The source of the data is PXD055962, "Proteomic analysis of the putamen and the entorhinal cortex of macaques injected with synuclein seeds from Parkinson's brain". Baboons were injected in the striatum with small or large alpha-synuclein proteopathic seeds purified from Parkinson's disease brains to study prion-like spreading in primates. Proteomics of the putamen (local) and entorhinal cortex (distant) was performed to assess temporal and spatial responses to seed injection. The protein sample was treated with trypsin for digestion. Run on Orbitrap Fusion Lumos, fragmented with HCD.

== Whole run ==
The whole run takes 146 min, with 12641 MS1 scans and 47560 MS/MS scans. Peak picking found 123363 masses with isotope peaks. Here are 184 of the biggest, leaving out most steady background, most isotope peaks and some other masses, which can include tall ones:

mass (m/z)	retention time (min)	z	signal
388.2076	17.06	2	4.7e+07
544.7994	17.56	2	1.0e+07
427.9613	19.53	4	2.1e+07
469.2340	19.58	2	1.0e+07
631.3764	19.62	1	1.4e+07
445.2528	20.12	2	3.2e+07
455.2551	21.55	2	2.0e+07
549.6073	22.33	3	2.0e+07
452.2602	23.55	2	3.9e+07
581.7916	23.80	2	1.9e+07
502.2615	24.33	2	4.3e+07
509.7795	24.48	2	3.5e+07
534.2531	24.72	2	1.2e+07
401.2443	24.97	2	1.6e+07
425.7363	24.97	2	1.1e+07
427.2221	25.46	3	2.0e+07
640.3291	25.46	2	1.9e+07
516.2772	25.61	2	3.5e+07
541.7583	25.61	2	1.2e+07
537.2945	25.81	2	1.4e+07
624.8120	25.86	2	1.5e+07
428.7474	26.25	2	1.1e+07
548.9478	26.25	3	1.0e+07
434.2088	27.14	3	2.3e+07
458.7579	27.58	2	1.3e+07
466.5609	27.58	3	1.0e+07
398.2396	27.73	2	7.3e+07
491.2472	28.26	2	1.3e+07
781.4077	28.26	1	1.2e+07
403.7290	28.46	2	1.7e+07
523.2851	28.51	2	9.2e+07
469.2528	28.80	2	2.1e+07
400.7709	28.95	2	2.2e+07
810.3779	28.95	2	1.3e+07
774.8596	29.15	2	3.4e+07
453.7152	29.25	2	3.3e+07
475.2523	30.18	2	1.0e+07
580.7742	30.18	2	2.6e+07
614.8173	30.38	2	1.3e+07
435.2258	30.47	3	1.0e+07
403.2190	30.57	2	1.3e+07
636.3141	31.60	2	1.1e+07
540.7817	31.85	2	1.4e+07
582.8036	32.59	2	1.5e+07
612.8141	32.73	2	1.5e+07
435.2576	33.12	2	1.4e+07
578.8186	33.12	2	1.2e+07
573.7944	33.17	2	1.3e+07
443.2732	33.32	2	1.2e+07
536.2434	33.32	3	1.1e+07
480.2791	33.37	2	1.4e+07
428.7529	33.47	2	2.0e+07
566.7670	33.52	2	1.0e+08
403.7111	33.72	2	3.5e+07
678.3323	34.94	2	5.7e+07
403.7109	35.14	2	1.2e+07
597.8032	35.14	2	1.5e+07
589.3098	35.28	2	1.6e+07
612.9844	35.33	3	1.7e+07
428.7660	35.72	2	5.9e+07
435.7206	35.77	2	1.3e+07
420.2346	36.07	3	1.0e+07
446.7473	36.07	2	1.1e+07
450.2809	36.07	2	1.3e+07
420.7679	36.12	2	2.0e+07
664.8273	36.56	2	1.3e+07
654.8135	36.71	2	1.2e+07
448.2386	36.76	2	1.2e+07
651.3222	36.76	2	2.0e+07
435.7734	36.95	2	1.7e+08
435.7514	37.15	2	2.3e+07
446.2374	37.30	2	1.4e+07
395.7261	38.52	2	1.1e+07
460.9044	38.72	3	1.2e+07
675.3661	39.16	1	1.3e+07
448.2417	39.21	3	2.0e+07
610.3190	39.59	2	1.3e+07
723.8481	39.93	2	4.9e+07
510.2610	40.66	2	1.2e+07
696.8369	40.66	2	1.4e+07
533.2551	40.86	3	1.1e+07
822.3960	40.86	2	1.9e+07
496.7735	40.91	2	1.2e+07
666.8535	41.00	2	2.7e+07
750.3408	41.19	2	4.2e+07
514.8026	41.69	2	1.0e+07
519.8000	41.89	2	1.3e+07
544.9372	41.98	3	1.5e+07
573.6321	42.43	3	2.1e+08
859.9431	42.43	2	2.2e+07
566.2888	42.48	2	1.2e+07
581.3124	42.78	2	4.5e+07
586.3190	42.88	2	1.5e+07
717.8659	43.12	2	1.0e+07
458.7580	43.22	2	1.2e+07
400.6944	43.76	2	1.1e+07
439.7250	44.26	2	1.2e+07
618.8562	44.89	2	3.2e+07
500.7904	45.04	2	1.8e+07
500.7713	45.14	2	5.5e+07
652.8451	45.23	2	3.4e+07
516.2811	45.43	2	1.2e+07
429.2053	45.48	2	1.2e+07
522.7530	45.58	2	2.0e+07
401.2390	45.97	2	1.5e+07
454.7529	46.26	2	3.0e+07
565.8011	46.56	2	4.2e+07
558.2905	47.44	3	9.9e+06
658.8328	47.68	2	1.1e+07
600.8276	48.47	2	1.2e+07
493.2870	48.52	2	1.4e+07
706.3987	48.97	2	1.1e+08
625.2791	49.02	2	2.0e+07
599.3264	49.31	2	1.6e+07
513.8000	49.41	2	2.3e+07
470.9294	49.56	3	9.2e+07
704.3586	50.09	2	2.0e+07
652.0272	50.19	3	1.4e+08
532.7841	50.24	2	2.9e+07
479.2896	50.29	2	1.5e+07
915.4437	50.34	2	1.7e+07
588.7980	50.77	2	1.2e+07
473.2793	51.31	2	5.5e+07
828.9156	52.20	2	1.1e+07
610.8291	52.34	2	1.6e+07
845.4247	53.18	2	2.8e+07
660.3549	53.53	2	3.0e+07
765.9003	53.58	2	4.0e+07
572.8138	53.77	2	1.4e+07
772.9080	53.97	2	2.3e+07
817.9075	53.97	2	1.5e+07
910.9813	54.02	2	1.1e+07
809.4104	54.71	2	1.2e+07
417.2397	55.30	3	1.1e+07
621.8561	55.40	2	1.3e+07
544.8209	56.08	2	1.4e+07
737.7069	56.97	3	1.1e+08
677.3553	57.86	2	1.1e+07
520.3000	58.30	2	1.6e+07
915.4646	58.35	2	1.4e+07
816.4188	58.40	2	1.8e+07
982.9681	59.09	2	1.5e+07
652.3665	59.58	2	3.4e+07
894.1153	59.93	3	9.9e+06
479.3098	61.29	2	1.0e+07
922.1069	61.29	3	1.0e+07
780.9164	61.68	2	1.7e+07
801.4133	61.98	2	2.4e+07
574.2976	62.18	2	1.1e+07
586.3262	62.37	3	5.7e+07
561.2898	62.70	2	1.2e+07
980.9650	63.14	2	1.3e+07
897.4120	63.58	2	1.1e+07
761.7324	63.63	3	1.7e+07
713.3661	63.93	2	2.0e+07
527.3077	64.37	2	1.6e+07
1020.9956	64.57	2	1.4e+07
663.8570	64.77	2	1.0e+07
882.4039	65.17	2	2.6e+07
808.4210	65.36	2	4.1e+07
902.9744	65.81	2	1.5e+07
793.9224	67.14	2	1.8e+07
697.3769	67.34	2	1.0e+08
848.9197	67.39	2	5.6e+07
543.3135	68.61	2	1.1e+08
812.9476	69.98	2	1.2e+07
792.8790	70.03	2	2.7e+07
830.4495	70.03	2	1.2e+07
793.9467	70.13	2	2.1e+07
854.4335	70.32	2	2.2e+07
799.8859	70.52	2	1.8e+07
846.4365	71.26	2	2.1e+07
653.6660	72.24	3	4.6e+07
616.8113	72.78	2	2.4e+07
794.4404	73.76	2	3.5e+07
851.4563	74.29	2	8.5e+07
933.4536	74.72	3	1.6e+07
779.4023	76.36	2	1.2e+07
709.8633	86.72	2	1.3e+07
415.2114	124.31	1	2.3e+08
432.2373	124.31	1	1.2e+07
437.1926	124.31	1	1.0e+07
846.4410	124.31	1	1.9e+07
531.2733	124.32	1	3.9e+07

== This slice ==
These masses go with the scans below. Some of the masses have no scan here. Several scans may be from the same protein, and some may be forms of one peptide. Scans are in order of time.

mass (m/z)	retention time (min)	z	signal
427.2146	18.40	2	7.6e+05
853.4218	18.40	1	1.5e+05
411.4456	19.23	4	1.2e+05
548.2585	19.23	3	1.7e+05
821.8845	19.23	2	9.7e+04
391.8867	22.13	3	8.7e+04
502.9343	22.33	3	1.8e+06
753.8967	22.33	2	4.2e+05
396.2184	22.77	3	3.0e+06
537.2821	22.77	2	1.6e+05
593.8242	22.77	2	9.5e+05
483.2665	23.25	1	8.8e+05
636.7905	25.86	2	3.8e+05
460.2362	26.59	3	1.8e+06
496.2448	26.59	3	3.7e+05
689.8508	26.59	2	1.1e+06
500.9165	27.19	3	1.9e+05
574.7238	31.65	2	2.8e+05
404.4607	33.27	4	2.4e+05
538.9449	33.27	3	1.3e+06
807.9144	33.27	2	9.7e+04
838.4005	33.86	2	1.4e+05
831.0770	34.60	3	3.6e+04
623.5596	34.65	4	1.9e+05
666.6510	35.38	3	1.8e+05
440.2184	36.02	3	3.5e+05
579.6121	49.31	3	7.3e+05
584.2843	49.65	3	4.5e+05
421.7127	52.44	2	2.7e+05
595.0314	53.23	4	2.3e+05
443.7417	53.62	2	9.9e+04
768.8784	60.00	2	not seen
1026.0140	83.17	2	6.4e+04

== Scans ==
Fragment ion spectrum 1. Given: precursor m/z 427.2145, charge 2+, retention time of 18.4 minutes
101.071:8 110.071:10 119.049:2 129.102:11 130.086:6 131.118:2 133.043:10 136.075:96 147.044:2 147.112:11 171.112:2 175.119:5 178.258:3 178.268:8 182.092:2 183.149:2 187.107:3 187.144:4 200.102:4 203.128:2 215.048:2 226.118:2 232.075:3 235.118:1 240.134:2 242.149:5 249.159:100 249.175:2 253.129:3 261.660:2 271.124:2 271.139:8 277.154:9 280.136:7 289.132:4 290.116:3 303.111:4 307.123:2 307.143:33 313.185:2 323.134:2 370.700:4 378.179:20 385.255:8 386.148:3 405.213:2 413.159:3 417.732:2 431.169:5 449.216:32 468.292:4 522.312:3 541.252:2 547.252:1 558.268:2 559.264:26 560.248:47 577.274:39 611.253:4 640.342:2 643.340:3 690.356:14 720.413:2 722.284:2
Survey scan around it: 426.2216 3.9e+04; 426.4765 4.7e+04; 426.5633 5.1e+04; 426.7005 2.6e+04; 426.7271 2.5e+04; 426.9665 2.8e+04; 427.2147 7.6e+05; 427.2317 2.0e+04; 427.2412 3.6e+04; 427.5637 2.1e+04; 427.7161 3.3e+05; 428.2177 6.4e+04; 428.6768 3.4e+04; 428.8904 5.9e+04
Fragment annotation: 147.112 y1+ +K; 307.143 y2+ +C(cam); 378.179 y3+ +A; 449.216 y4+ +A; 577.274 y5+ +Q; 690.356 y6+ +I; 277.154 b2+ +YI; 405.213 b3+ +Q; 129.102 y1-H2O+; 130.086 y1-NH3+; 289.132 y2-H2O+; 290.116 y2-NH3+; 560.248 y5-NH3+; 249.159 a2+; 200.102 QA internal; 232.075 AC(cam) internal; 242.149 IQ internal; 271.139 QAA internal; 303.111 AAC(cam) internal; 313.185 IQA internal; 431.169 QAAC(cam) internal; 101.071 immonium Q; 133.043 immonium C(cam); 136.075 immonium Y
Top candidate: YIQAAC(cam)K (confidence 99%)

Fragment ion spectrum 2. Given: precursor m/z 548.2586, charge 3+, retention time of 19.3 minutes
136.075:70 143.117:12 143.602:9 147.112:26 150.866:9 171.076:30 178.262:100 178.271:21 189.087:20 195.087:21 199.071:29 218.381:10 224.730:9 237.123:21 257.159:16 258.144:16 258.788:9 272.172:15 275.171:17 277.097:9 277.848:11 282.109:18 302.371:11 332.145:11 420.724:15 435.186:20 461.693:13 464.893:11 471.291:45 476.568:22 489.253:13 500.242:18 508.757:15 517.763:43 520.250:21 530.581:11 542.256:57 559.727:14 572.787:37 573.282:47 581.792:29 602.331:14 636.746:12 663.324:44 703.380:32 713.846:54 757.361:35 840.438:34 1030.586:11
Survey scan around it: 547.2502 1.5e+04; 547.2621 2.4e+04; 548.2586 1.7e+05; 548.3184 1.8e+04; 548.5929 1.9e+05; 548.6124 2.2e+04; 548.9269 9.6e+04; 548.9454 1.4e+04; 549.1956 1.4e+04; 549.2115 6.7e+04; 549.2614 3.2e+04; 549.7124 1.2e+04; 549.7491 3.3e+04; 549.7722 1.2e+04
Fragment annotation: 147.112 y1+ +K; 275.171 y2+ +Q; 471.291 y4+ +PV; 602.331 y5+ +M; 703.380 y6+ +T; 840.438 y7+ +H; 420.724 y7++; 489.253 y8++ +H; 517.763 y9++ +G; 581.792 y10++ +Q; 663.324 y11++ +Y; 713.846 y12++ +T; 757.361 y13++ +S; 257.159 y2-H2O+; 258.144 y2-NH3+; 508.757 y9-H2O++; 572.787 y10-H2O++; 573.282 y10-NH3++; 199.071 b2-H2O+; 461.693 b8-H2O++; 189.087 a2+; 542.256 precursor-H2O+++; 195.087 GH internal; 332.145 GHH internal; 136.075 immonium Y
Top candidate: ESTYQGHHTMPVQK (confidence 99%)

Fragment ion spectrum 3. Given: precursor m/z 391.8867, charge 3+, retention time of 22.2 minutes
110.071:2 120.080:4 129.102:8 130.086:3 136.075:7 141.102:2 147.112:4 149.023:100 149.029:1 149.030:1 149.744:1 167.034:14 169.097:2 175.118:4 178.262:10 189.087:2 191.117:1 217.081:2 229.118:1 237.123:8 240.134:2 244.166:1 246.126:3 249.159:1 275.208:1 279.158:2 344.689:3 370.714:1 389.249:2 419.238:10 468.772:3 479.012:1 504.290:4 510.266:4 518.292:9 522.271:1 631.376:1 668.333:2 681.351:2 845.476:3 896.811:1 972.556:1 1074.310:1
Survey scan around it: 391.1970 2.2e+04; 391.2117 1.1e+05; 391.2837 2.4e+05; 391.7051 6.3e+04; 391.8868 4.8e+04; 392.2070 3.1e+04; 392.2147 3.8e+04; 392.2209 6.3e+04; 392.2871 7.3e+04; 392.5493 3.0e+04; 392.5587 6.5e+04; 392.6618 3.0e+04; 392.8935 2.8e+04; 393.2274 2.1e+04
Fragment annotation: 175.118 y1+ +R; 370.714 y7++; 419.238 y8++ +P; 169.097 b2+ +AP; 240.134 b3+ +A; 141.102 a2+
Top candidate: APAPPGPSPARR (confidence 60%); alternatively RASDILNEKK (confidence 5%)

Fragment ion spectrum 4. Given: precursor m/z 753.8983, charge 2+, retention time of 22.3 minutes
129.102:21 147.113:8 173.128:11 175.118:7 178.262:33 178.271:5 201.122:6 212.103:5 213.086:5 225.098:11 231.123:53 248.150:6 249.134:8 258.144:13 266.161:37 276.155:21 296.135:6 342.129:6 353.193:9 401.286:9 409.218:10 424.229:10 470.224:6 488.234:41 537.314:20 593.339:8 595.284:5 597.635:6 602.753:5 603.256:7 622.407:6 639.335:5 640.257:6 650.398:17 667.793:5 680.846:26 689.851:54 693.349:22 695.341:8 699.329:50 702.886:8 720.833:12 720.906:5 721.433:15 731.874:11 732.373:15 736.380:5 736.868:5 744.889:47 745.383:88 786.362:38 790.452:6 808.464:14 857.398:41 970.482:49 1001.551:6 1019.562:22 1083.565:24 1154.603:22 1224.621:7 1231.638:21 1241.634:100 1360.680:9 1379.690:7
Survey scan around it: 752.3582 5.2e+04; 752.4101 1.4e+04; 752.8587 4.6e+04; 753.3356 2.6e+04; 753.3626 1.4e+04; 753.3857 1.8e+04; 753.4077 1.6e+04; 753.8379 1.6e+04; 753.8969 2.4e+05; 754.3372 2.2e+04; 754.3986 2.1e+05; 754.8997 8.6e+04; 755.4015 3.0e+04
Fragment annotation: 147.113 y1+ +K; 276.155 y2+ +E; 488.234 y4+ +PD; 699.329 y6+ +PN; 786.362 y7+ +S; 857.398 y8+ +A; 970.482 y9+ +L; 1083.565 y10+ +I; 1154.603 y11+ +A; 1241.634 y12+ +S; 689.851 y13++ +H; 266.161 b2+ +KH; 353.193 b3+ +S; 424.229 b4+ +A; 537.314 b5+ +I; 650.398 b6+ +L; 721.433 b7+ +A; 808.464 b8+ +S; 1019.562 b10+ +PN; 1231.638 b12+ +PD; 1360.680 b13+ +E; 680.846 b13++; 129.102 y1-H2O+; 258.144 y2-H2O+; 470.224 y4-H2O+; 248.150 b2-H2O+; 249.134 b2-NH3+; 790.452 b8-H2O+; 1001.551 b10-H2O+; 744.889 precursor-H2O++; 745.383 precursor-NH3++; 212.103 PN internal; 213.086 PD internal; 225.098 HS internal; 296.135 HSA internal; 342.129 PDE internal; 409.218 HSAI internal
Top candidate: KHSAILASPNPDEK (confidence 99%)

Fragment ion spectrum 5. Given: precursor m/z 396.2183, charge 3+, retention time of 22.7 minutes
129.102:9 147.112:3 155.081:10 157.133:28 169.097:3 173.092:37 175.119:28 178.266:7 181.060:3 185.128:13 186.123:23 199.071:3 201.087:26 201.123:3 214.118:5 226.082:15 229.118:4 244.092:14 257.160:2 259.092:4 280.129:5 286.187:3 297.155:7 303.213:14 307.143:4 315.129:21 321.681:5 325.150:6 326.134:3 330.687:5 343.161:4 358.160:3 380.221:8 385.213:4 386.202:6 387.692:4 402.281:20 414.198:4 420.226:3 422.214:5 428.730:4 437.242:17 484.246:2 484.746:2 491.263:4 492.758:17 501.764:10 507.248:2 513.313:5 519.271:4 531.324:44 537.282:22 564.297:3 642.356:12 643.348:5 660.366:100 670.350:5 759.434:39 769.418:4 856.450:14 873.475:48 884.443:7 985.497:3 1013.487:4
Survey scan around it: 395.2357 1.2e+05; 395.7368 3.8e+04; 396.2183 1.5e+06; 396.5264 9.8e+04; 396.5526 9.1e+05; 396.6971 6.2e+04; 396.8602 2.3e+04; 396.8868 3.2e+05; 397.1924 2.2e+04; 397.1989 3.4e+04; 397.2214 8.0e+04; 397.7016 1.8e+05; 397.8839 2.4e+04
Fragment annotation: 175.119 y1+ +R; 303.213 y2+ +K; 402.281 y3+ +V; 531.324 y4+ +E; 660.366 y5+ +E; 330.687 y5++; 759.434 y6+ +V; 380.221 y6++; 873.475 y7+ +N; 437.242 y7++; 501.764 y8++ +E; 537.282 y9++ +A; 185.128 b2+ +IA; 286.187 y2-NH3+; 513.313 y4-H2O+; 257.160 y4-H2O++; 642.356 y5-H2O+; 321.681 y5-H2O++; 856.450 y7-NH3+; 428.730 y7-NH3++; 985.497 y8-NH3+; 492.758 y8-H2O++; 157.133 a2+; 173.092 AE-CO internal; 186.123 NV-CO internal; 201.087 AE internal; 201.123 VE-CO internal; 214.118 NV internal; 226.082 EN-H2O internal; 229.118 VE internal; 244.092 EN internal; 259.092 EE internal; 315.129 AEN internal; 325.150 ENV-H2O internal; 343.161 ENV internal; 358.160 VEE internal; 414.198 AENV internal
Top candidate: IAENVEEVKR (confidence 99%)

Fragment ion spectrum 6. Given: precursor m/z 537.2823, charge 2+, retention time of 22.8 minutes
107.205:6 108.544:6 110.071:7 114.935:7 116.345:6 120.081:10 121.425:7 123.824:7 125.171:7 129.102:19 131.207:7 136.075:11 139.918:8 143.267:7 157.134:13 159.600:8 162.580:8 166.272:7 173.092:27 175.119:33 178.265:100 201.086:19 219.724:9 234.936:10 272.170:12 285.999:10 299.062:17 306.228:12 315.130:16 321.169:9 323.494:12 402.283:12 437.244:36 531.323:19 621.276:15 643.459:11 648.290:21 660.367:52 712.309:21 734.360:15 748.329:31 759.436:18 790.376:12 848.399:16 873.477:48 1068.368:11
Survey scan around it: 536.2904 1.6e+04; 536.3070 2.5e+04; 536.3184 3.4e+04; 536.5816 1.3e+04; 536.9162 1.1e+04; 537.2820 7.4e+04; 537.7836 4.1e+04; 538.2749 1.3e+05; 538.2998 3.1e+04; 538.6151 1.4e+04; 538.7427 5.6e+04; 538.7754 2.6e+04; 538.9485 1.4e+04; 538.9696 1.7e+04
Against scan 5, this peptide measures about 113.08 Da lighter. The two peak together, so the shorter may have broken off the longer in the ion source. Shared peaks include scan 5's y1+, y3+, y4+, y5+, y6+, y7+ and y7++.
Fragment annotation: 175.119 y1+ +R; 402.283 y3+ +VK; 531.323 y4+ +E; 660.367 y5+ +E; 759.436 y6+ +V; 873.477 y7+ +N; 437.244 y7++; 201.086 b2+ +AE; 315.130 b3+ +N; 173.092 a2+
Top candidate: AENVEEVKR (confidence 99%)

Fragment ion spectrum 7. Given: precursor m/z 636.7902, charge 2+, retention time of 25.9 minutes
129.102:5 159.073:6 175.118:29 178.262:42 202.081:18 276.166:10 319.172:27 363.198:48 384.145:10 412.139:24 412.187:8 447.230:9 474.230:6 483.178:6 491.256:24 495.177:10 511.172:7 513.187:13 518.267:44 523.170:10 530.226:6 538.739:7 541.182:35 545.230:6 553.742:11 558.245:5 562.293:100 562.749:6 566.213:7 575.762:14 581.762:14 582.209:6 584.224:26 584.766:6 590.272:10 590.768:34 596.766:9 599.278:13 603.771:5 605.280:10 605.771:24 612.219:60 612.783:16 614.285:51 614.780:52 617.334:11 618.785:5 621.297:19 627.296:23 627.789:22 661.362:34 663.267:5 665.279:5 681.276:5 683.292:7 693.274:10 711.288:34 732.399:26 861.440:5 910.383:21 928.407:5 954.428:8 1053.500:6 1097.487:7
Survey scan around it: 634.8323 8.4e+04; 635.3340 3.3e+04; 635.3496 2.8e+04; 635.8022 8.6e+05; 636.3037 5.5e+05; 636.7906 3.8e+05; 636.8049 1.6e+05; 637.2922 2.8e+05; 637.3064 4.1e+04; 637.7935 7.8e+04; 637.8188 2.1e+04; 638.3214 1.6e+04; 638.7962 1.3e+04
Fragment annotation: no ion series assigned
Top candidate: not identified

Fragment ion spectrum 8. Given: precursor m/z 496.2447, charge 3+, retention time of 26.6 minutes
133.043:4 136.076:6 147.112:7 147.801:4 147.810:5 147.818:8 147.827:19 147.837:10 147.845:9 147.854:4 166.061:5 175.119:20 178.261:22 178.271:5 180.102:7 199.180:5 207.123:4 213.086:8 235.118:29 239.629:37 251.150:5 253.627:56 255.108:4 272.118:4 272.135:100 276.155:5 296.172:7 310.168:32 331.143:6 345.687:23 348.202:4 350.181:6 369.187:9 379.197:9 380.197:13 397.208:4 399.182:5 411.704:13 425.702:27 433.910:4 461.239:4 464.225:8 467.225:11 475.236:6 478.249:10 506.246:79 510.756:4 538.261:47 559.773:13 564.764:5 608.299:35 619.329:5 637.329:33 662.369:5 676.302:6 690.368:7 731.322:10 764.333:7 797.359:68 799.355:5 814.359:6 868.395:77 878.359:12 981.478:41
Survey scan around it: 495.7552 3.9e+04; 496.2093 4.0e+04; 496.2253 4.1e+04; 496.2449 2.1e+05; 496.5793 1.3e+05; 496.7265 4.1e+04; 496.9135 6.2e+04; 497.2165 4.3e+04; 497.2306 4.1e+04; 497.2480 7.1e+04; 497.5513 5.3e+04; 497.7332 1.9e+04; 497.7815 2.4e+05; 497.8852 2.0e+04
Fragment annotation: 175.119 y1+ +R; 467.225 y3+ +YE; 538.261 y4+ +A; 637.329 y5+ +V; 797.359 y6+ +C(cam); 399.182 y6++; 868.395 y7+ +A; 981.478 y8+ +L; 559.773 y9++ +H; 608.299 y10++ +P; 272.135 b2+ +RD; 369.187 b3+ +P; 506.246 b4+ +H; 253.627 b4++; 619.329 b5+ +L; 310.168 b5++; 690.368 b6+ +A; 345.687 b6++; 425.702 b7++ +C(cam); 475.236 b8++ +V; 510.756 b9++ +A; 255.108 b2-NH3+; 478.249 a4+; 662.369 a6+; 207.123 PH-CO internal; 213.086 DP internal; 235.118 PH internal; 251.150 HL internal; 331.143 AC(cam)V internal; 348.202 PHL internal; 133.043 immonium C(cam); 136.076 immonium Y
Top candidate: RDPHLAC(cam)VAYER (confidence 99%)

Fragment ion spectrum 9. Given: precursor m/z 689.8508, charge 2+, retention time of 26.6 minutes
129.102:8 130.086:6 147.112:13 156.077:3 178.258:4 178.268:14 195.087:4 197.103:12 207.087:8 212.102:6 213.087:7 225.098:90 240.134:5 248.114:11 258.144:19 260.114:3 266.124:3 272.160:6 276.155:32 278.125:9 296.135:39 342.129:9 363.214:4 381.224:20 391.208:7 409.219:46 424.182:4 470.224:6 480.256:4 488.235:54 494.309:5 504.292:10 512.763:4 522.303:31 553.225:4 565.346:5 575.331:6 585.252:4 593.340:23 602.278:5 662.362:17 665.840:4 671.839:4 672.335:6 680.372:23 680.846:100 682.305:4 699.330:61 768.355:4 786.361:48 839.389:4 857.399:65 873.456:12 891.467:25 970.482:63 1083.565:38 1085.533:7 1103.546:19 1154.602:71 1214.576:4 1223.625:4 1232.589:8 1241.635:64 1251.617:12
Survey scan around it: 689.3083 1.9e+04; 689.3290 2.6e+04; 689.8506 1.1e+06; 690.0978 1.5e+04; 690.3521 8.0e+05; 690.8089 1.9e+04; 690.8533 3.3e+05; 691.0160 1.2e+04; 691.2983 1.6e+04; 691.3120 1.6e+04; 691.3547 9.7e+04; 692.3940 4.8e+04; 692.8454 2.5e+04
Relative to scan 4, this peptide measures about 128.09 Da lighter. The peaks in common include that scan's y4+, y6+, y7+, y8+, y9+, y10+, y11+ and y12+. Moved by the same mass: scan 4's b3+ to 225.098 (b2+ here), b4+ to 296.135 (b3+ here), b5+ to 409.219 (b4+ here), b6+ to 522.303 (b5+ here), b7+ to 593.340 (b6+ here).
Fragment annotation: 147.112 y1+ +K; 276.155 y2+ +E; 488.235 y4+ +PD; 602.278 y5+ +N; 699.330 y6+ +P; 786.361 y7+ +S; 857.399 y8+ +A; 970.482 y9+ +L; 1083.565 y10+ +I; 1154.602 y11+ +A; 1241.635 y12+ +S; 225.098 b2+ +HS; 296.135 b3+ +A; 409.219 b4+ +I; 522.303 b5+ +L; 593.340 b6+ +A; 680.372 b7+ +S; 891.467 b9+ +PN; 1103.546 b11+ +PD; 1232.589 b12+ +E; 129.102 y1-H2O+; 130.086 y1-NH3+; 258.144 y2-H2O+; 470.224 y4-H2O+; 585.252 y5-NH3+; 682.305 y6-NH3+; 768.355 y7-H2O+; 839.389 y8-H2O+; 1223.625 y12-H2O+; 207.087 b2-H2O+; 278.125 b3-H2O+; 391.208 b4-H2O+; 504.292 b5-H2O+; 575.331 b6-H2O+; 662.362 b7-H2O+; 873.456 b9-H2O+; 1085.533 b11-H2O+; 1214.576 b12-H2O+; 197.103 a2+; 381.224 a4+; 494.309 a5+; 565.346 a6+; 680.846 precursor-H2O++; 212.102 PN internal; 213.087 PD internal; 272.160 SAI internal; 342.129 PDE internal; 424.182 PNPD internal; 553.225 PNPDE internal
Top candidate: HSAILASPNPDEK (confidence 99%)

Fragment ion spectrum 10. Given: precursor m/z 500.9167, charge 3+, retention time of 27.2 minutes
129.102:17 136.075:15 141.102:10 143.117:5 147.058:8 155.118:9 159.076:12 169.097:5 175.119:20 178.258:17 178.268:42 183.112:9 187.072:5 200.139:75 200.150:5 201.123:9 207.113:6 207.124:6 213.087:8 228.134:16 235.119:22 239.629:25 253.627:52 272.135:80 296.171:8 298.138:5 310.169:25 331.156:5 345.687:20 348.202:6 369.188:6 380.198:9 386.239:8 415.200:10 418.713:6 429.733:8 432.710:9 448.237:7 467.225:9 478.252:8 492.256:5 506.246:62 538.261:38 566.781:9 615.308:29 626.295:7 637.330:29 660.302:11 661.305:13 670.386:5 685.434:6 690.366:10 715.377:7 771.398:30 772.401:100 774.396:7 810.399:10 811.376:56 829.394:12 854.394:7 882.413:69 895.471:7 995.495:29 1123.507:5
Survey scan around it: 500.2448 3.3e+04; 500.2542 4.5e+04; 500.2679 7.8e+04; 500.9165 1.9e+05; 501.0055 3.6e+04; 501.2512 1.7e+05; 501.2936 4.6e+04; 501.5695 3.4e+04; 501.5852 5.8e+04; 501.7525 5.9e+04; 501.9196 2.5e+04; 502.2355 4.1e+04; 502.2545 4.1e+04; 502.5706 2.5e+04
Relative to scan 8, the neutral mass is about 14.02 Da heavier. Recurring here: that scan's b4++, b5++, b6+, b6++, y1+, y3+, y4+ and y5+. Moved by the same mass, divided by the ion's charge: that scan's b7++ to 432.710, y6+ to 811.376, y7+ to 882.413, y8+ to 995.495, y9++ to 566.781.
Fragment annotation: 175.119 y1+ +R; 467.225 y3+ +YE; 538.261 y4+ +A; 637.330 y5+ +V; 811.376 y6+ +C(pam); 882.413 y7+ +A; 995.495 y8+ +L; 566.781 y9++ +H; 615.308 y10++ +P; 272.135 b2+ +RD; 369.188 b3+ +P; 506.246 b4+ +H; 253.627 b4++; 310.169 b5++ +L; 690.366 b6+ +A; 345.687 b6++; 432.710 b7++ +C(pam); 478.252 a4+; 207.124 PH-CO internal; 213.087 DP internal; 235.119 PH internal; 348.202 PHL internal; 136.075 immonium Y
Top candidate: RDPHLAC(pam)VAYER (confidence 90%)

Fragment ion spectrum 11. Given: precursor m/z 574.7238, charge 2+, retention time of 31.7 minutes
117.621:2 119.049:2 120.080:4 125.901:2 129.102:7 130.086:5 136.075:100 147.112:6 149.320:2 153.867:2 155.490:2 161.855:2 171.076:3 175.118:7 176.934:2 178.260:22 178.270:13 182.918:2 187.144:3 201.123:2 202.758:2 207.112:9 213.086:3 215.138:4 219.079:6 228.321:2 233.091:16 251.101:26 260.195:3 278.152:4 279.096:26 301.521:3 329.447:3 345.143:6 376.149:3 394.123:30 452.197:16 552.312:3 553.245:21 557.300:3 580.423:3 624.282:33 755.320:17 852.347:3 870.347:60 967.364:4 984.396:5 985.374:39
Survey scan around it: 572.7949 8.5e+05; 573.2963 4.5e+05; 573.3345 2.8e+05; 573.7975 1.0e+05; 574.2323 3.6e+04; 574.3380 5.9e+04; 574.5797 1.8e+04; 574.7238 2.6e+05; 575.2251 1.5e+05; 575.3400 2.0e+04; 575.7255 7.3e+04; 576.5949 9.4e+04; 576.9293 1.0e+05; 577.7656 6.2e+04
Fragment annotation: 147.112 y1+ +K; 278.152 y2+ +M; 452.197 y3+ +C(pam); 553.245 y4+ +T; 624.282 y5+ +A; 755.320 y6+ +M; 870.347 y7+ +D; 985.374 y8+ +D; 279.096 b2+ +YD; 394.123 b3+ +D; 129.102 y1-H2O+; 130.086 y1-NH3+; 967.364 y8-H2O+; 251.101 a2+; 136.075 immonium Y
Top candidate: YDDMATC(pam)MK (confidence 90%)

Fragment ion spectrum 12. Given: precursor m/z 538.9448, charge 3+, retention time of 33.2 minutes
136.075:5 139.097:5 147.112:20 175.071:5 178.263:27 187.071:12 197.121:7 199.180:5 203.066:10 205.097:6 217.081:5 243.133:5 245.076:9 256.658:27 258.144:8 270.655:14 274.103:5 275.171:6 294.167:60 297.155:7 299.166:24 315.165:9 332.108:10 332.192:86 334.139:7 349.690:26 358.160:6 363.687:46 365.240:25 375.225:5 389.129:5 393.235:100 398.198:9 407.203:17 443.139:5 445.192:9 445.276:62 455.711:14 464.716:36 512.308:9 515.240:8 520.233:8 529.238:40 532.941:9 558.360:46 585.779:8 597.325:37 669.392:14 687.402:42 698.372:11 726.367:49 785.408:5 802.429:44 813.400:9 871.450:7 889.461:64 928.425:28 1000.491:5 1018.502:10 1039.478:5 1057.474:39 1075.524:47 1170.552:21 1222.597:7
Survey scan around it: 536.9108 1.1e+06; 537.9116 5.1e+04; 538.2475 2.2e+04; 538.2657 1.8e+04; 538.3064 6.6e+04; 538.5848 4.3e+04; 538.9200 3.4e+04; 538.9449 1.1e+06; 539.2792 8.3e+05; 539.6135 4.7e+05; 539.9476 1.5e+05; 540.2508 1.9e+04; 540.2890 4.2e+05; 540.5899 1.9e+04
Fragment annotation: 147.112 y1+ +K; 275.171 y2+ +Q; 332.192 y3+ +G; 445.276 y4+ +I; 558.360 y5+ +L; 687.402 y6+ +E; 802.429 y7+ +D; 889.461 y8+ +S; 1018.502 y9+ +E; 1075.524 y10+ +G; 1222.597 y11+ +F; 294.167 b2+ +RH; 393.235 b3+ +V; 197.121 b3++; 270.655 b4++ +F; 597.325 b5+ +G; 299.166 b5++; 726.367 b6+ +E; 363.687 b6++; 813.400 b7+ +S; 407.203 b7++; 928.425 b8+ +D; 464.716 b8++; 1057.474 b9+ +E; 529.238 b9++; 1170.552 b10+ +L; 585.779 b10++; 258.144 y2-NH3+; 315.165 y3-NH3+; 669.392 y6-H2O+; 785.408 y7-NH3+; 871.450 y8-H2O+; 1000.491 y9-H2O+; 375.225 b3-H2O+; 398.198 b7-H2O++; 455.711 b8-H2O++; 520.233 b9-H2O++; 365.240 a3+; 698.372 a6+; 532.941 precursor-H2O+++; 175.071 SD-CO internal; 187.071 GE internal; 203.066 SD internal; 205.097 FG internal; 217.081 ES internal; 243.133 EL internal; 245.076 DE internal; 274.103 GES internal; 332.108 ESD internal; 334.139 FGE internal; 358.160 DEL internal; 389.129 GESD internal; 445.192 SDEL internal
Top candidate: RHVFGESDELIGQK (confidence 99%)

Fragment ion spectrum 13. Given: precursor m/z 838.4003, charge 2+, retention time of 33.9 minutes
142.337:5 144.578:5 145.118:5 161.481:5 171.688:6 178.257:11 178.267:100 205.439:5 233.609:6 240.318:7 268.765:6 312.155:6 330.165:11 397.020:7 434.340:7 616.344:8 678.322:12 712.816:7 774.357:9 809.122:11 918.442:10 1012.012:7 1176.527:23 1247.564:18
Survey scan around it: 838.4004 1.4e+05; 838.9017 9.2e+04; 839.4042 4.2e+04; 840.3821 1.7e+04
Fragment annotation: 616.344 y5+; 918.442 y7+ +C(pam)Q; 1176.527 y9+ +EE; 1247.564 y10+ +A; 330.165 b3+ +LTD; 312.155 b3-H2O+
Top candidate: LTDVAEEC(pam)QNNQLK (confidence 40%)

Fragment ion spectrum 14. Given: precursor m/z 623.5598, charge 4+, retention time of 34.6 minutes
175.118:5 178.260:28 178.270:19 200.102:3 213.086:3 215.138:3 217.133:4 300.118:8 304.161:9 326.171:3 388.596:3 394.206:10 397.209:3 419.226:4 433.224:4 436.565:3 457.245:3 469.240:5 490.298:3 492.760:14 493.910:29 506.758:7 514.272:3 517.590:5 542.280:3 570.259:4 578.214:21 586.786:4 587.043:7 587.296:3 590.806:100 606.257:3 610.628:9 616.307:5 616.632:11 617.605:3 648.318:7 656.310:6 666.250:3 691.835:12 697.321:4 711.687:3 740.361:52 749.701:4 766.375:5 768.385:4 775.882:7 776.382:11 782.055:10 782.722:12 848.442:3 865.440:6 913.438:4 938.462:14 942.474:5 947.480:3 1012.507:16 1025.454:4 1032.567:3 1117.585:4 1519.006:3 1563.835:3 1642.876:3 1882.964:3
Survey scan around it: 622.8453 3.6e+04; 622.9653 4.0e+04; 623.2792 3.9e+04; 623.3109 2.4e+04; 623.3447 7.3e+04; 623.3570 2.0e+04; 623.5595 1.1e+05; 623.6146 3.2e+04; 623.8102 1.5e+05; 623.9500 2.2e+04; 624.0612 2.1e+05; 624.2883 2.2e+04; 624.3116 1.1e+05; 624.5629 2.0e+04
Fragment annotation: 175.118 y1+ +R; 304.161 y2+ +E; 542.280 y10++; 590.806 y11++ +P; 394.206 y11+++; 648.318 y12++ +D; 691.835 y13++ +S; 740.361 y14++ +P; 493.910 y14+++; 775.882 y15++ +A; 517.590 y15+++; 938.462 y18++ +PEV; 749.701 y21+++ +DQK; 782.055 y22+++ +P; 616.307 b5+; 1012.507 b9+; 506.758 b9++; 656.310 b12++ +PSD; 217.133 a2+; 213.086 PD internal; 300.118 PSD internal; 326.171 PEV internal; 397.209 PEVA internal; 469.240 PDQK internal; 776.382 y15++ M+1
Top candidate: FPDQKPEVAPSDPGTAAPPREER (confidence 99%)

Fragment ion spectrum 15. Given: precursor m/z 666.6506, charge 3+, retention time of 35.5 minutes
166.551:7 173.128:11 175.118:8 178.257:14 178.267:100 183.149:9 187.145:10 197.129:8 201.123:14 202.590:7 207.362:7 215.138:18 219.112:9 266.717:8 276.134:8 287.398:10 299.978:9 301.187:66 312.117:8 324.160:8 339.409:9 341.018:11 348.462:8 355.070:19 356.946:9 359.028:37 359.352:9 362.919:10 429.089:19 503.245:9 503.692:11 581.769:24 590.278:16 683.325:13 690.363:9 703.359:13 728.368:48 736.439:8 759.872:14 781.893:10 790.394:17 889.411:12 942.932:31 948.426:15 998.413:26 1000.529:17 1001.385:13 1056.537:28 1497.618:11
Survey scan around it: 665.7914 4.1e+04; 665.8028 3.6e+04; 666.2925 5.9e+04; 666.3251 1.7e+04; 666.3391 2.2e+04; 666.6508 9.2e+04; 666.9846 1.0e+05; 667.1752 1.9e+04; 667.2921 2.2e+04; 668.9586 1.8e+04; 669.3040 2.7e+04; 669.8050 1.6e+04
Fragment annotation: 301.187 y3+ +PGK; 503.245 y5+ +SD; 590.278 y6+ +S; 703.359 y7+ +L; 790.394 y8+ +S; 1000.529 y10+ +PL; 942.932 y19++; 201.123 b2+ +IS; 998.413 b10+; 173.128 a2+
Top candidate: ISEDSNHGSAPLSLSSDPGK (confidence 90%)

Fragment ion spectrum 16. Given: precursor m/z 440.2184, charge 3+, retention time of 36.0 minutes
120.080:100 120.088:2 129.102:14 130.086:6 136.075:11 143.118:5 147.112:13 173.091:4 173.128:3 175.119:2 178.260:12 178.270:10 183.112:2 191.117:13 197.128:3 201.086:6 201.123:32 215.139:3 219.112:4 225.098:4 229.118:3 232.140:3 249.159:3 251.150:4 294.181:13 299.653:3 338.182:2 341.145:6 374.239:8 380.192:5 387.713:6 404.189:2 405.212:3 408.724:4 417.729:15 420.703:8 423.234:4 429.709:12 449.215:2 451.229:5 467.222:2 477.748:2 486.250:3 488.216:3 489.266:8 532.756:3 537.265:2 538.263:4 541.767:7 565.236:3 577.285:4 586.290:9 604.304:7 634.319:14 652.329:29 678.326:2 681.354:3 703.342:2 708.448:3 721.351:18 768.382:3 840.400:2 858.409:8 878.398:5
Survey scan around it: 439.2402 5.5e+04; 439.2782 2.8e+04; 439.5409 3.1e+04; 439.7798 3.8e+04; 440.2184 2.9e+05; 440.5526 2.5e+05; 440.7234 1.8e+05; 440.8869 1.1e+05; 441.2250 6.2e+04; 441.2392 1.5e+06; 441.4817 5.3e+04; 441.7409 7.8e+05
Fragment annotation: 147.112 y1+ +K; 294.181 y2+ +F; 537.265 y4+ +NE; 634.319 y5+ +P; 721.351 y6+ +S; 858.409 y7+ +H; 429.709 y7++; 486.250 y8++ +L; 586.290 y10++ +AE; 219.112 b2+ +FA; 299.653 b5++ +ELH; 129.102 y1-H2O+; 130.086 y1-NH3+; 405.212 y3-H2O+; 703.342 y6-H2O+; 840.400 y7-H2O+; 420.703 y7-H2O++; 541.767 y9-H2O++; 577.285 y10-H2O++; 191.117 a2+; 173.091 AE-CO internal; 201.086 AE internal; 225.098 HS internal; 251.150 LH internal; 338.182 LHS internal; 341.145 PNE internal; 380.192 ELH internal; 451.229 AELH internal; 467.222 ELHS internal; 488.216 PNEF internal; 120.080 immonium F
Top candidate: FAELHSPNEFK (confidence 99%)

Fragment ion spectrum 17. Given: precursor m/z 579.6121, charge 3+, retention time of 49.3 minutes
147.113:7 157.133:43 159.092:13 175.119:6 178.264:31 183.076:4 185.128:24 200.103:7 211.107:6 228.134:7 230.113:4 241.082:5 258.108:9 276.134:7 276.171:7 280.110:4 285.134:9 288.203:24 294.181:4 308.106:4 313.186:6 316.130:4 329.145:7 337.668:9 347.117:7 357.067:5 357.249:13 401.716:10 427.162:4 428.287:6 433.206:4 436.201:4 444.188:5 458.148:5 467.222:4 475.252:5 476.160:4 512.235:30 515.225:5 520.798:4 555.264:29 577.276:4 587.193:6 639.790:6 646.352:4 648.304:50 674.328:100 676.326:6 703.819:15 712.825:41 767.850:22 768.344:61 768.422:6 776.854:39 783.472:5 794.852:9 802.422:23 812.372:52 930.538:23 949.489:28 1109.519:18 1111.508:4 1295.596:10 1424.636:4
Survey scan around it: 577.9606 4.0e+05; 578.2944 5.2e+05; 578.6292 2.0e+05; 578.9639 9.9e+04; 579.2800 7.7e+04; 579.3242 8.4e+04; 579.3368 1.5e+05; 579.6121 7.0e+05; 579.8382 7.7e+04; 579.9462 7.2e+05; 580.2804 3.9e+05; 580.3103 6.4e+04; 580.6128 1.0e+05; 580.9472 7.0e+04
Fragment annotation: 175.119 y1+ +R; 288.203 y2+ +I; 577.276 y4+ +C(cam)E; 674.328 y5+ +P; 337.668 y5++; 802.422 y6+ +K; 401.716 y6++; 949.489 y7+ +F; 475.252 y7++; 1109.519 y8+ +C(cam); 555.264 y8++; 1295.596 y9+ +W; 648.304 y9++; 1424.636 y10+ +E; 712.825 y10++; 776.854 y11++ +Q; 812.372 y12++ +A; 185.128 b2+ +LA; 313.186 b3+ +Q; 639.790 y9-NH3++; 703.819 y10-H2O++; 767.850 y11-H2O++; 768.344 y11-NH3++; 157.133 a2+; 200.103 AQ internal; 230.113 QE-CO internal; 258.108 QE internal; 276.171 FK internal; 280.110 C(cam)F-CO internal; 308.106 C(cam)F internal; 316.130 EW internal; 329.145 AQE internal; 347.117 WC(cam) internal; 436.201 C(cam)FK internal; 444.188 QEW internal; 458.148 EWC(cam)-H2O internal; 476.160 EWC(cam) internal; 515.225 AQEW internal; 159.092 immonium W
Top candidate: LAQEWC(cam)FKPC(cam)EIR (confidence 99%)
Probable co-eluting peptide: VQFNQIAPLK/2 at m/z 579.34, with 147.113 y1+; 228.134 b2+; 357.249 y3+; 428.287 y4+; 783.472 y7+; 930.538 y8+

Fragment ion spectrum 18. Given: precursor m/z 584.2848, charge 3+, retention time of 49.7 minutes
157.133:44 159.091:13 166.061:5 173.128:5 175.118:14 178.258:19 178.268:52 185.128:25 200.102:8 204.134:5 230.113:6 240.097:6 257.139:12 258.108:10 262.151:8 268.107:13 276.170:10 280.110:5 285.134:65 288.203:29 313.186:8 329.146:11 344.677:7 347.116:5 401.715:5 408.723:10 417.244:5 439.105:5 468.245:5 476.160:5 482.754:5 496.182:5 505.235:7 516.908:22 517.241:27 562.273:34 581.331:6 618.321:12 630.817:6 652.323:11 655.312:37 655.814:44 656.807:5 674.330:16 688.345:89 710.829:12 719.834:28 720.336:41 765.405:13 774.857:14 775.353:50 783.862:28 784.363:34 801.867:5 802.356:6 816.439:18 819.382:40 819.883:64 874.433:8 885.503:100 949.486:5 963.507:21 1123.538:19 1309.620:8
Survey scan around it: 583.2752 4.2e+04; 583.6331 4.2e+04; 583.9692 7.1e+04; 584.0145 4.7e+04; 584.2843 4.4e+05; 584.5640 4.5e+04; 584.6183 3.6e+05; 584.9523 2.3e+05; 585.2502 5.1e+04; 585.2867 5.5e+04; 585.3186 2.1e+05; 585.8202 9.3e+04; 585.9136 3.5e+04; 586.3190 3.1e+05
Compared with scan 17, this peptide measures about 14.02 Da heavier. The peaks in common include scan 17's b2+, b3+, y1+ and y2+. Shifted by that mass, divided by the ion's charge: that scan's y5+ to 688.345, y5++ to 344.677, y6+ to 816.439, y6++ to 408.723, y7+ to 963.507.
Fragment annotation: 175.118 y1+ +R; 288.203 y2+ +I; 417.244 y3+ +E; 688.345 y5+ +PC(pam); 344.677 y5++; 816.439 y6+ +K; 408.723 y6++; 963.507 y7+ +F; 1123.538 y8+ +C(cam); 562.273 y8++; 1309.620 y9+ +W; 655.312 y9++; 719.834 y10++ +E; 783.862 y11++ +Q; 819.382 y12++ +A; 185.128 b2+ +LA; 313.186 b3+ +Q; 710.829 y10-H2O++; 774.857 y11-H2O++; 775.353 y11-NH3++; 157.133 a2+; 200.102 AQ internal; 230.113 QE-CO internal; 240.097 QE-H2O internal; 258.108 QE internal; 276.170 FK internal; 329.146 AQE internal; 347.116 WC(cam) internal; 476.160 EWC(cam) internal; 159.091 immonium W; 655.814 y9++ M+1; 720.336 y10++ M+1; 784.363 y11++ M+1; 819.883 y12++ M+1
Top candidate: LAQEWC(cam)FKPC(pam)EIR (confidence 75%)

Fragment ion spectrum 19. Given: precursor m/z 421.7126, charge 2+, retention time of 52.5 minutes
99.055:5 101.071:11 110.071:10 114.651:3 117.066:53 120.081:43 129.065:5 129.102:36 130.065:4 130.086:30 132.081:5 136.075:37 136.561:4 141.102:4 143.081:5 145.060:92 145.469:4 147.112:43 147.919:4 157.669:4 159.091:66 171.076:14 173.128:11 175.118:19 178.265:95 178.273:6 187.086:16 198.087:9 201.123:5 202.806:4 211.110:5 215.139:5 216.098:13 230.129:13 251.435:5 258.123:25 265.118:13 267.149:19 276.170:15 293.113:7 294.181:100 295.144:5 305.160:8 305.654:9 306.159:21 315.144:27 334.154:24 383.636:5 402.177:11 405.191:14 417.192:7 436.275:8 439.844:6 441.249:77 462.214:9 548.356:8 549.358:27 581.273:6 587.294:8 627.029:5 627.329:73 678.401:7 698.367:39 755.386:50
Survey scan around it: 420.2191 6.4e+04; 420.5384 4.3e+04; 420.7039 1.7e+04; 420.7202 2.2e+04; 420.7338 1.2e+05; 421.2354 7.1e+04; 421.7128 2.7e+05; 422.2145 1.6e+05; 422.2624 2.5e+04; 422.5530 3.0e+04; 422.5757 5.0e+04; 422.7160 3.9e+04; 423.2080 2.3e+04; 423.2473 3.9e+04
Fragment annotation: 147.112 y1+ +K; 294.181 y2+ +F; 441.249 y3+ +F; 627.329 y4+ +W; 698.367 y5+ +A; 755.386 y6+ +G; 145.060 b2+ +SG; 216.098 b3+ +A; 402.177 b4+ +W; 129.102 y1-H2O+; 130.086 y1-NH3+; 276.170 y2-H2O+; 305.654 y4-NH3++; 198.087 b3-H2O+; 117.066 a2+; 101.071 GA-CO internal; 129.065 GA internal; 230.129 AW-CO internal; 258.123 AW internal; 267.149 FF-CO internal; 295.144 FF internal; 306.159 WF-CO internal; 315.144 GAW internal; 334.154 WF internal; 405.191 AWF internal; 462.214 GAWF internal; 120.081 immonium F; 159.091 immonium W
Top candidate: SGAWFFK (confidence 99%)

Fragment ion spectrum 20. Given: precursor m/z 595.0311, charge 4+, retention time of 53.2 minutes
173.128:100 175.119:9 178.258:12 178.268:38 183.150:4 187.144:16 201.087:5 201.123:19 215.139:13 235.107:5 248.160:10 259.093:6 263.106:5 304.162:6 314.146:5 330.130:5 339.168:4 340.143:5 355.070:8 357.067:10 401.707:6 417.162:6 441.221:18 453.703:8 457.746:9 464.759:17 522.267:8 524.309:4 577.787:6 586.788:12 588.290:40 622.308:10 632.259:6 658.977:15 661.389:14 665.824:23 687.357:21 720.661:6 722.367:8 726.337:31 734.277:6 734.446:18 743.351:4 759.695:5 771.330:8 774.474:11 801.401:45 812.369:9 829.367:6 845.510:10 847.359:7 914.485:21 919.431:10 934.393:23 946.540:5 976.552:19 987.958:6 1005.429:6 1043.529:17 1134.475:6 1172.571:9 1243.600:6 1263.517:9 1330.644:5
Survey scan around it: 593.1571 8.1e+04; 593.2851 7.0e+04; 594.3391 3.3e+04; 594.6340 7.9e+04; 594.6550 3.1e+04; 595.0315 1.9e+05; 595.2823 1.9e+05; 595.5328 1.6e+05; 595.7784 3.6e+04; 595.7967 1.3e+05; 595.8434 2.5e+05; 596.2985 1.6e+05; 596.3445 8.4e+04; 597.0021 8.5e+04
Fragment annotation: 175.119 y1+ +R; 304.162 y2+ +E; 441.221 y3+ +H; 588.290 y4+ +F; 687.357 y5+ +V; 801.401 y6+ +N; 914.485 y7+ +L; 457.746 y7++; 1043.529 y8+ +E; 522.267 y8++; 1172.571 y9+ +E; 586.788 y9++; 1243.600 y10+ +A; 622.308 y10++; 1330.644 y11+ +S; 665.824 y11++; 722.367 y12++ +L; 919.431 y15++ +GC(pam)Y; 987.958 y16++ +H; 658.977 y16+++; 726.337 y18+++ +MA; 201.123 b2+ +TV; 771.330 b7+; 934.393 b8+ +Y; 577.787 y9-H2O++; 173.128 a2+; 201.087 AE internal; 259.093 EE internal; 330.130 AEE internal; 340.143 MAH internal; 417.162 SAEE internal
Top candidate: TVMAHGC(pam)YLSAEELNVFHER (confidence 75%)

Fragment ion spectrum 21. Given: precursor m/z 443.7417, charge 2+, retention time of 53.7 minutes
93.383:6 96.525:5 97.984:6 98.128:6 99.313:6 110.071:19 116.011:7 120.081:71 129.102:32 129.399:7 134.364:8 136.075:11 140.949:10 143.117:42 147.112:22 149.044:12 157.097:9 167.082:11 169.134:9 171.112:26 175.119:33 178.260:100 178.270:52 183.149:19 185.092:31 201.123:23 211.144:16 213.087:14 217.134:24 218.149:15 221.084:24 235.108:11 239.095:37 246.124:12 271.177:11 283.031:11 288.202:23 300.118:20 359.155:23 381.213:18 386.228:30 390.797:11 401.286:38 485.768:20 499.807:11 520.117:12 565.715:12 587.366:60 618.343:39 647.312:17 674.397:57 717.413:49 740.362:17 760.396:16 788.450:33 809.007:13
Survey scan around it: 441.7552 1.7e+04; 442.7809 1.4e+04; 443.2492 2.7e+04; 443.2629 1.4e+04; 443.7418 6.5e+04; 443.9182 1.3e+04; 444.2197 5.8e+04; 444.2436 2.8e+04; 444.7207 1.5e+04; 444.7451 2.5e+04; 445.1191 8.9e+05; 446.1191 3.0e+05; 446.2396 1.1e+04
Fragment annotation: 175.119 y1+ +R; 288.202 y2+ +I; 401.286 y3+ +I; 587.366 y4+ +W; 674.397 y5+ +S; 386.228 y6++ +P; 213.087 b2+ +DP; 300.118 b3+ +S; 271.177 y2-NH3+; 185.092 a2+
Top candidate: DPSWIIR (confidence 99%)

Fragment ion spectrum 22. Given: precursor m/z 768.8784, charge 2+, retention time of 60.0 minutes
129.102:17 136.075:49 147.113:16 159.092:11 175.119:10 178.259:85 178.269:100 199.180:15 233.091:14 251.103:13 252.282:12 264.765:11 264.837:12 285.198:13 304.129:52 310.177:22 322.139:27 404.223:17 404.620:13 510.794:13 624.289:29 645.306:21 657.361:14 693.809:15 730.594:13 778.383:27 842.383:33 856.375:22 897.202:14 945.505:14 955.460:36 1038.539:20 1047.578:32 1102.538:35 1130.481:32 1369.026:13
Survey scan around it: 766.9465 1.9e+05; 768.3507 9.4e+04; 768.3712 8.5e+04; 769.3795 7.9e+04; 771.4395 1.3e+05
Fragment annotation: 175.119 y1+ +R; 404.223 y4+ +GAT; 842.383 y8+; 955.460 y9+ +L; 1102.538 y10+ +F; 251.103 b2+ +YS; 322.139 b3+ +A; 778.383 y8-CH4SO+; 1038.539 y10-CH4SO+; 233.091 b2-H2O+; 304.129 b3-H2O+; 136.075 immonium Y
Top candidate: YSALFLGM(ox)AYGATR (confidence 99%)

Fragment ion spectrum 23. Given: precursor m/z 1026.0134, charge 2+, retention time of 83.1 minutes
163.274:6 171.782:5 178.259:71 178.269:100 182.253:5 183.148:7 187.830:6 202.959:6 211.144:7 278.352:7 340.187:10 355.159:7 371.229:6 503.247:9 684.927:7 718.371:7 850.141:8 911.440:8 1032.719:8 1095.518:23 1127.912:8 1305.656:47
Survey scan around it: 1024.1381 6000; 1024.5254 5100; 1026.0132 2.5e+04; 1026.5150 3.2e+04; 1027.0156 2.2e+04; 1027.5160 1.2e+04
Fragment annotation: 911.440 y7+; 1095.518 y9+ +PS; 1305.656 y11+ +PL; 503.247 b4+; 340.187 PLE internal
Top candidate: YPLESGVPLPSPMELMYK (confidence 60%)

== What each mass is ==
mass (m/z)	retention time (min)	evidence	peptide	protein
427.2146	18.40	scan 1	YIQAAC(cam)K	CLTC
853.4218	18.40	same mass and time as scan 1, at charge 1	YIQAAC(cam)K	CLTC
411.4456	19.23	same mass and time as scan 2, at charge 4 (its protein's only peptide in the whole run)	ESTYQGHHTMPVQK	COX3 (rests on one peptide)
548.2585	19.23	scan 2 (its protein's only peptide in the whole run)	ESTYQGHHTMPVQK	COX3 (rests on one peptide)
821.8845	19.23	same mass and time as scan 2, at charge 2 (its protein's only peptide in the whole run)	ESTYQGHHTMPVQK	COX3 (rests on one peptide)
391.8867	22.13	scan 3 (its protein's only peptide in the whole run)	APAPPGPSPARR (uncertain)	ZXDC, if the peptide is right (rests on one peptide)
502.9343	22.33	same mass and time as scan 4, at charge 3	KHSAILASPNPDEK	STX1A
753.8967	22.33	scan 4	KHSAILASPNPDEK	STX1A
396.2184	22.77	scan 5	IAENVEEVKR	STX1A
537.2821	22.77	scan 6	AENVEEVKR	STX1A
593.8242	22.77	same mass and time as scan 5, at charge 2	IAENVEEVKR	STX1A
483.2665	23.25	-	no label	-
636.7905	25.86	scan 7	no label	-
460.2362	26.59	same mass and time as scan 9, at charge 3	HSAILASPNPDEK	STX1A
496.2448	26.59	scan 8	RDPHLAC(cam)VAYER	CLTC
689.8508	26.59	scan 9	HSAILASPNPDEK	STX1A
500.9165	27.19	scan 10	RDPHLAC(pam)VAYER	CLTC
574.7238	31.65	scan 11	YDDMATC(pam)MK	YWHAQ
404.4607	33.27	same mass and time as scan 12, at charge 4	RHVFGESDELIGQK	Triosephosphate isomerase (A0A096NGJ9)
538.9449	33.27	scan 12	RHVFGESDELIGQK	Triosephosphate isomerase (A0A096NGJ9)
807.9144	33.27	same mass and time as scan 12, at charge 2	RHVFGESDELIGQK	Triosephosphate isomerase (A0A096NGJ9)
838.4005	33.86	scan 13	LTDVAEEC(pam)QNNQLK (only a guess)	PLCB1, if the peptide is right
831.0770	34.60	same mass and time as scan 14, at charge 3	FPDQKPEVAPSDPGTAAPPREER	RPH3A
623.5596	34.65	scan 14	FPDQKPEVAPSDPGTAAPPREER	RPH3A
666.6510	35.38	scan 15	ISEDSNHGSAPLSLSSDPGK	PLCB1
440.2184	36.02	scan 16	FAELHSPNEFK	CNDP1
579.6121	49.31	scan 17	LAQEWC(cam)FKPC(cam)EIR	GDA
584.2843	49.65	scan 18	LAQEWC(cam)FKPC(pam)EIR (uncertain)	GDA, if the peptide is right
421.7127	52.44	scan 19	SGAWFFK	RPH3A
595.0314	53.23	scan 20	TVMAHGC(pam)YLSAEELNVFHER (uncertain)	GDA, if the peptide is right
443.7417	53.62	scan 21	DPSWIIR	PITRM1
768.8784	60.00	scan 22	YSALFLGM(ox)AYGATR	ATP5ME
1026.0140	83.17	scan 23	YPLESGVPLPSPMELMYK (uncertain)	PLCB1, if the peptide is right

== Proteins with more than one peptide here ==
- Scans 1, 8 and 10: 2 peptides of Clathrin heavy chain (CLTC, A0A096P4W8, Papio anubis). These scans cover residues 735-741 and 916-927 of its 1679 residues.
- Scans 4, 5, 6 and 9: 4 peptides of Syntaxin-1A (STX1A, A0A096MXE1, Papio anubis). These scans cover residues 47-70 of its 288 residues.
- Scans 14 and 19: 2 peptides of Rabphilin-3A (RPH3A, A0A096MUB6, Papio anubis). These scans cover residues 153-159 and 310-332 of its 694 residues.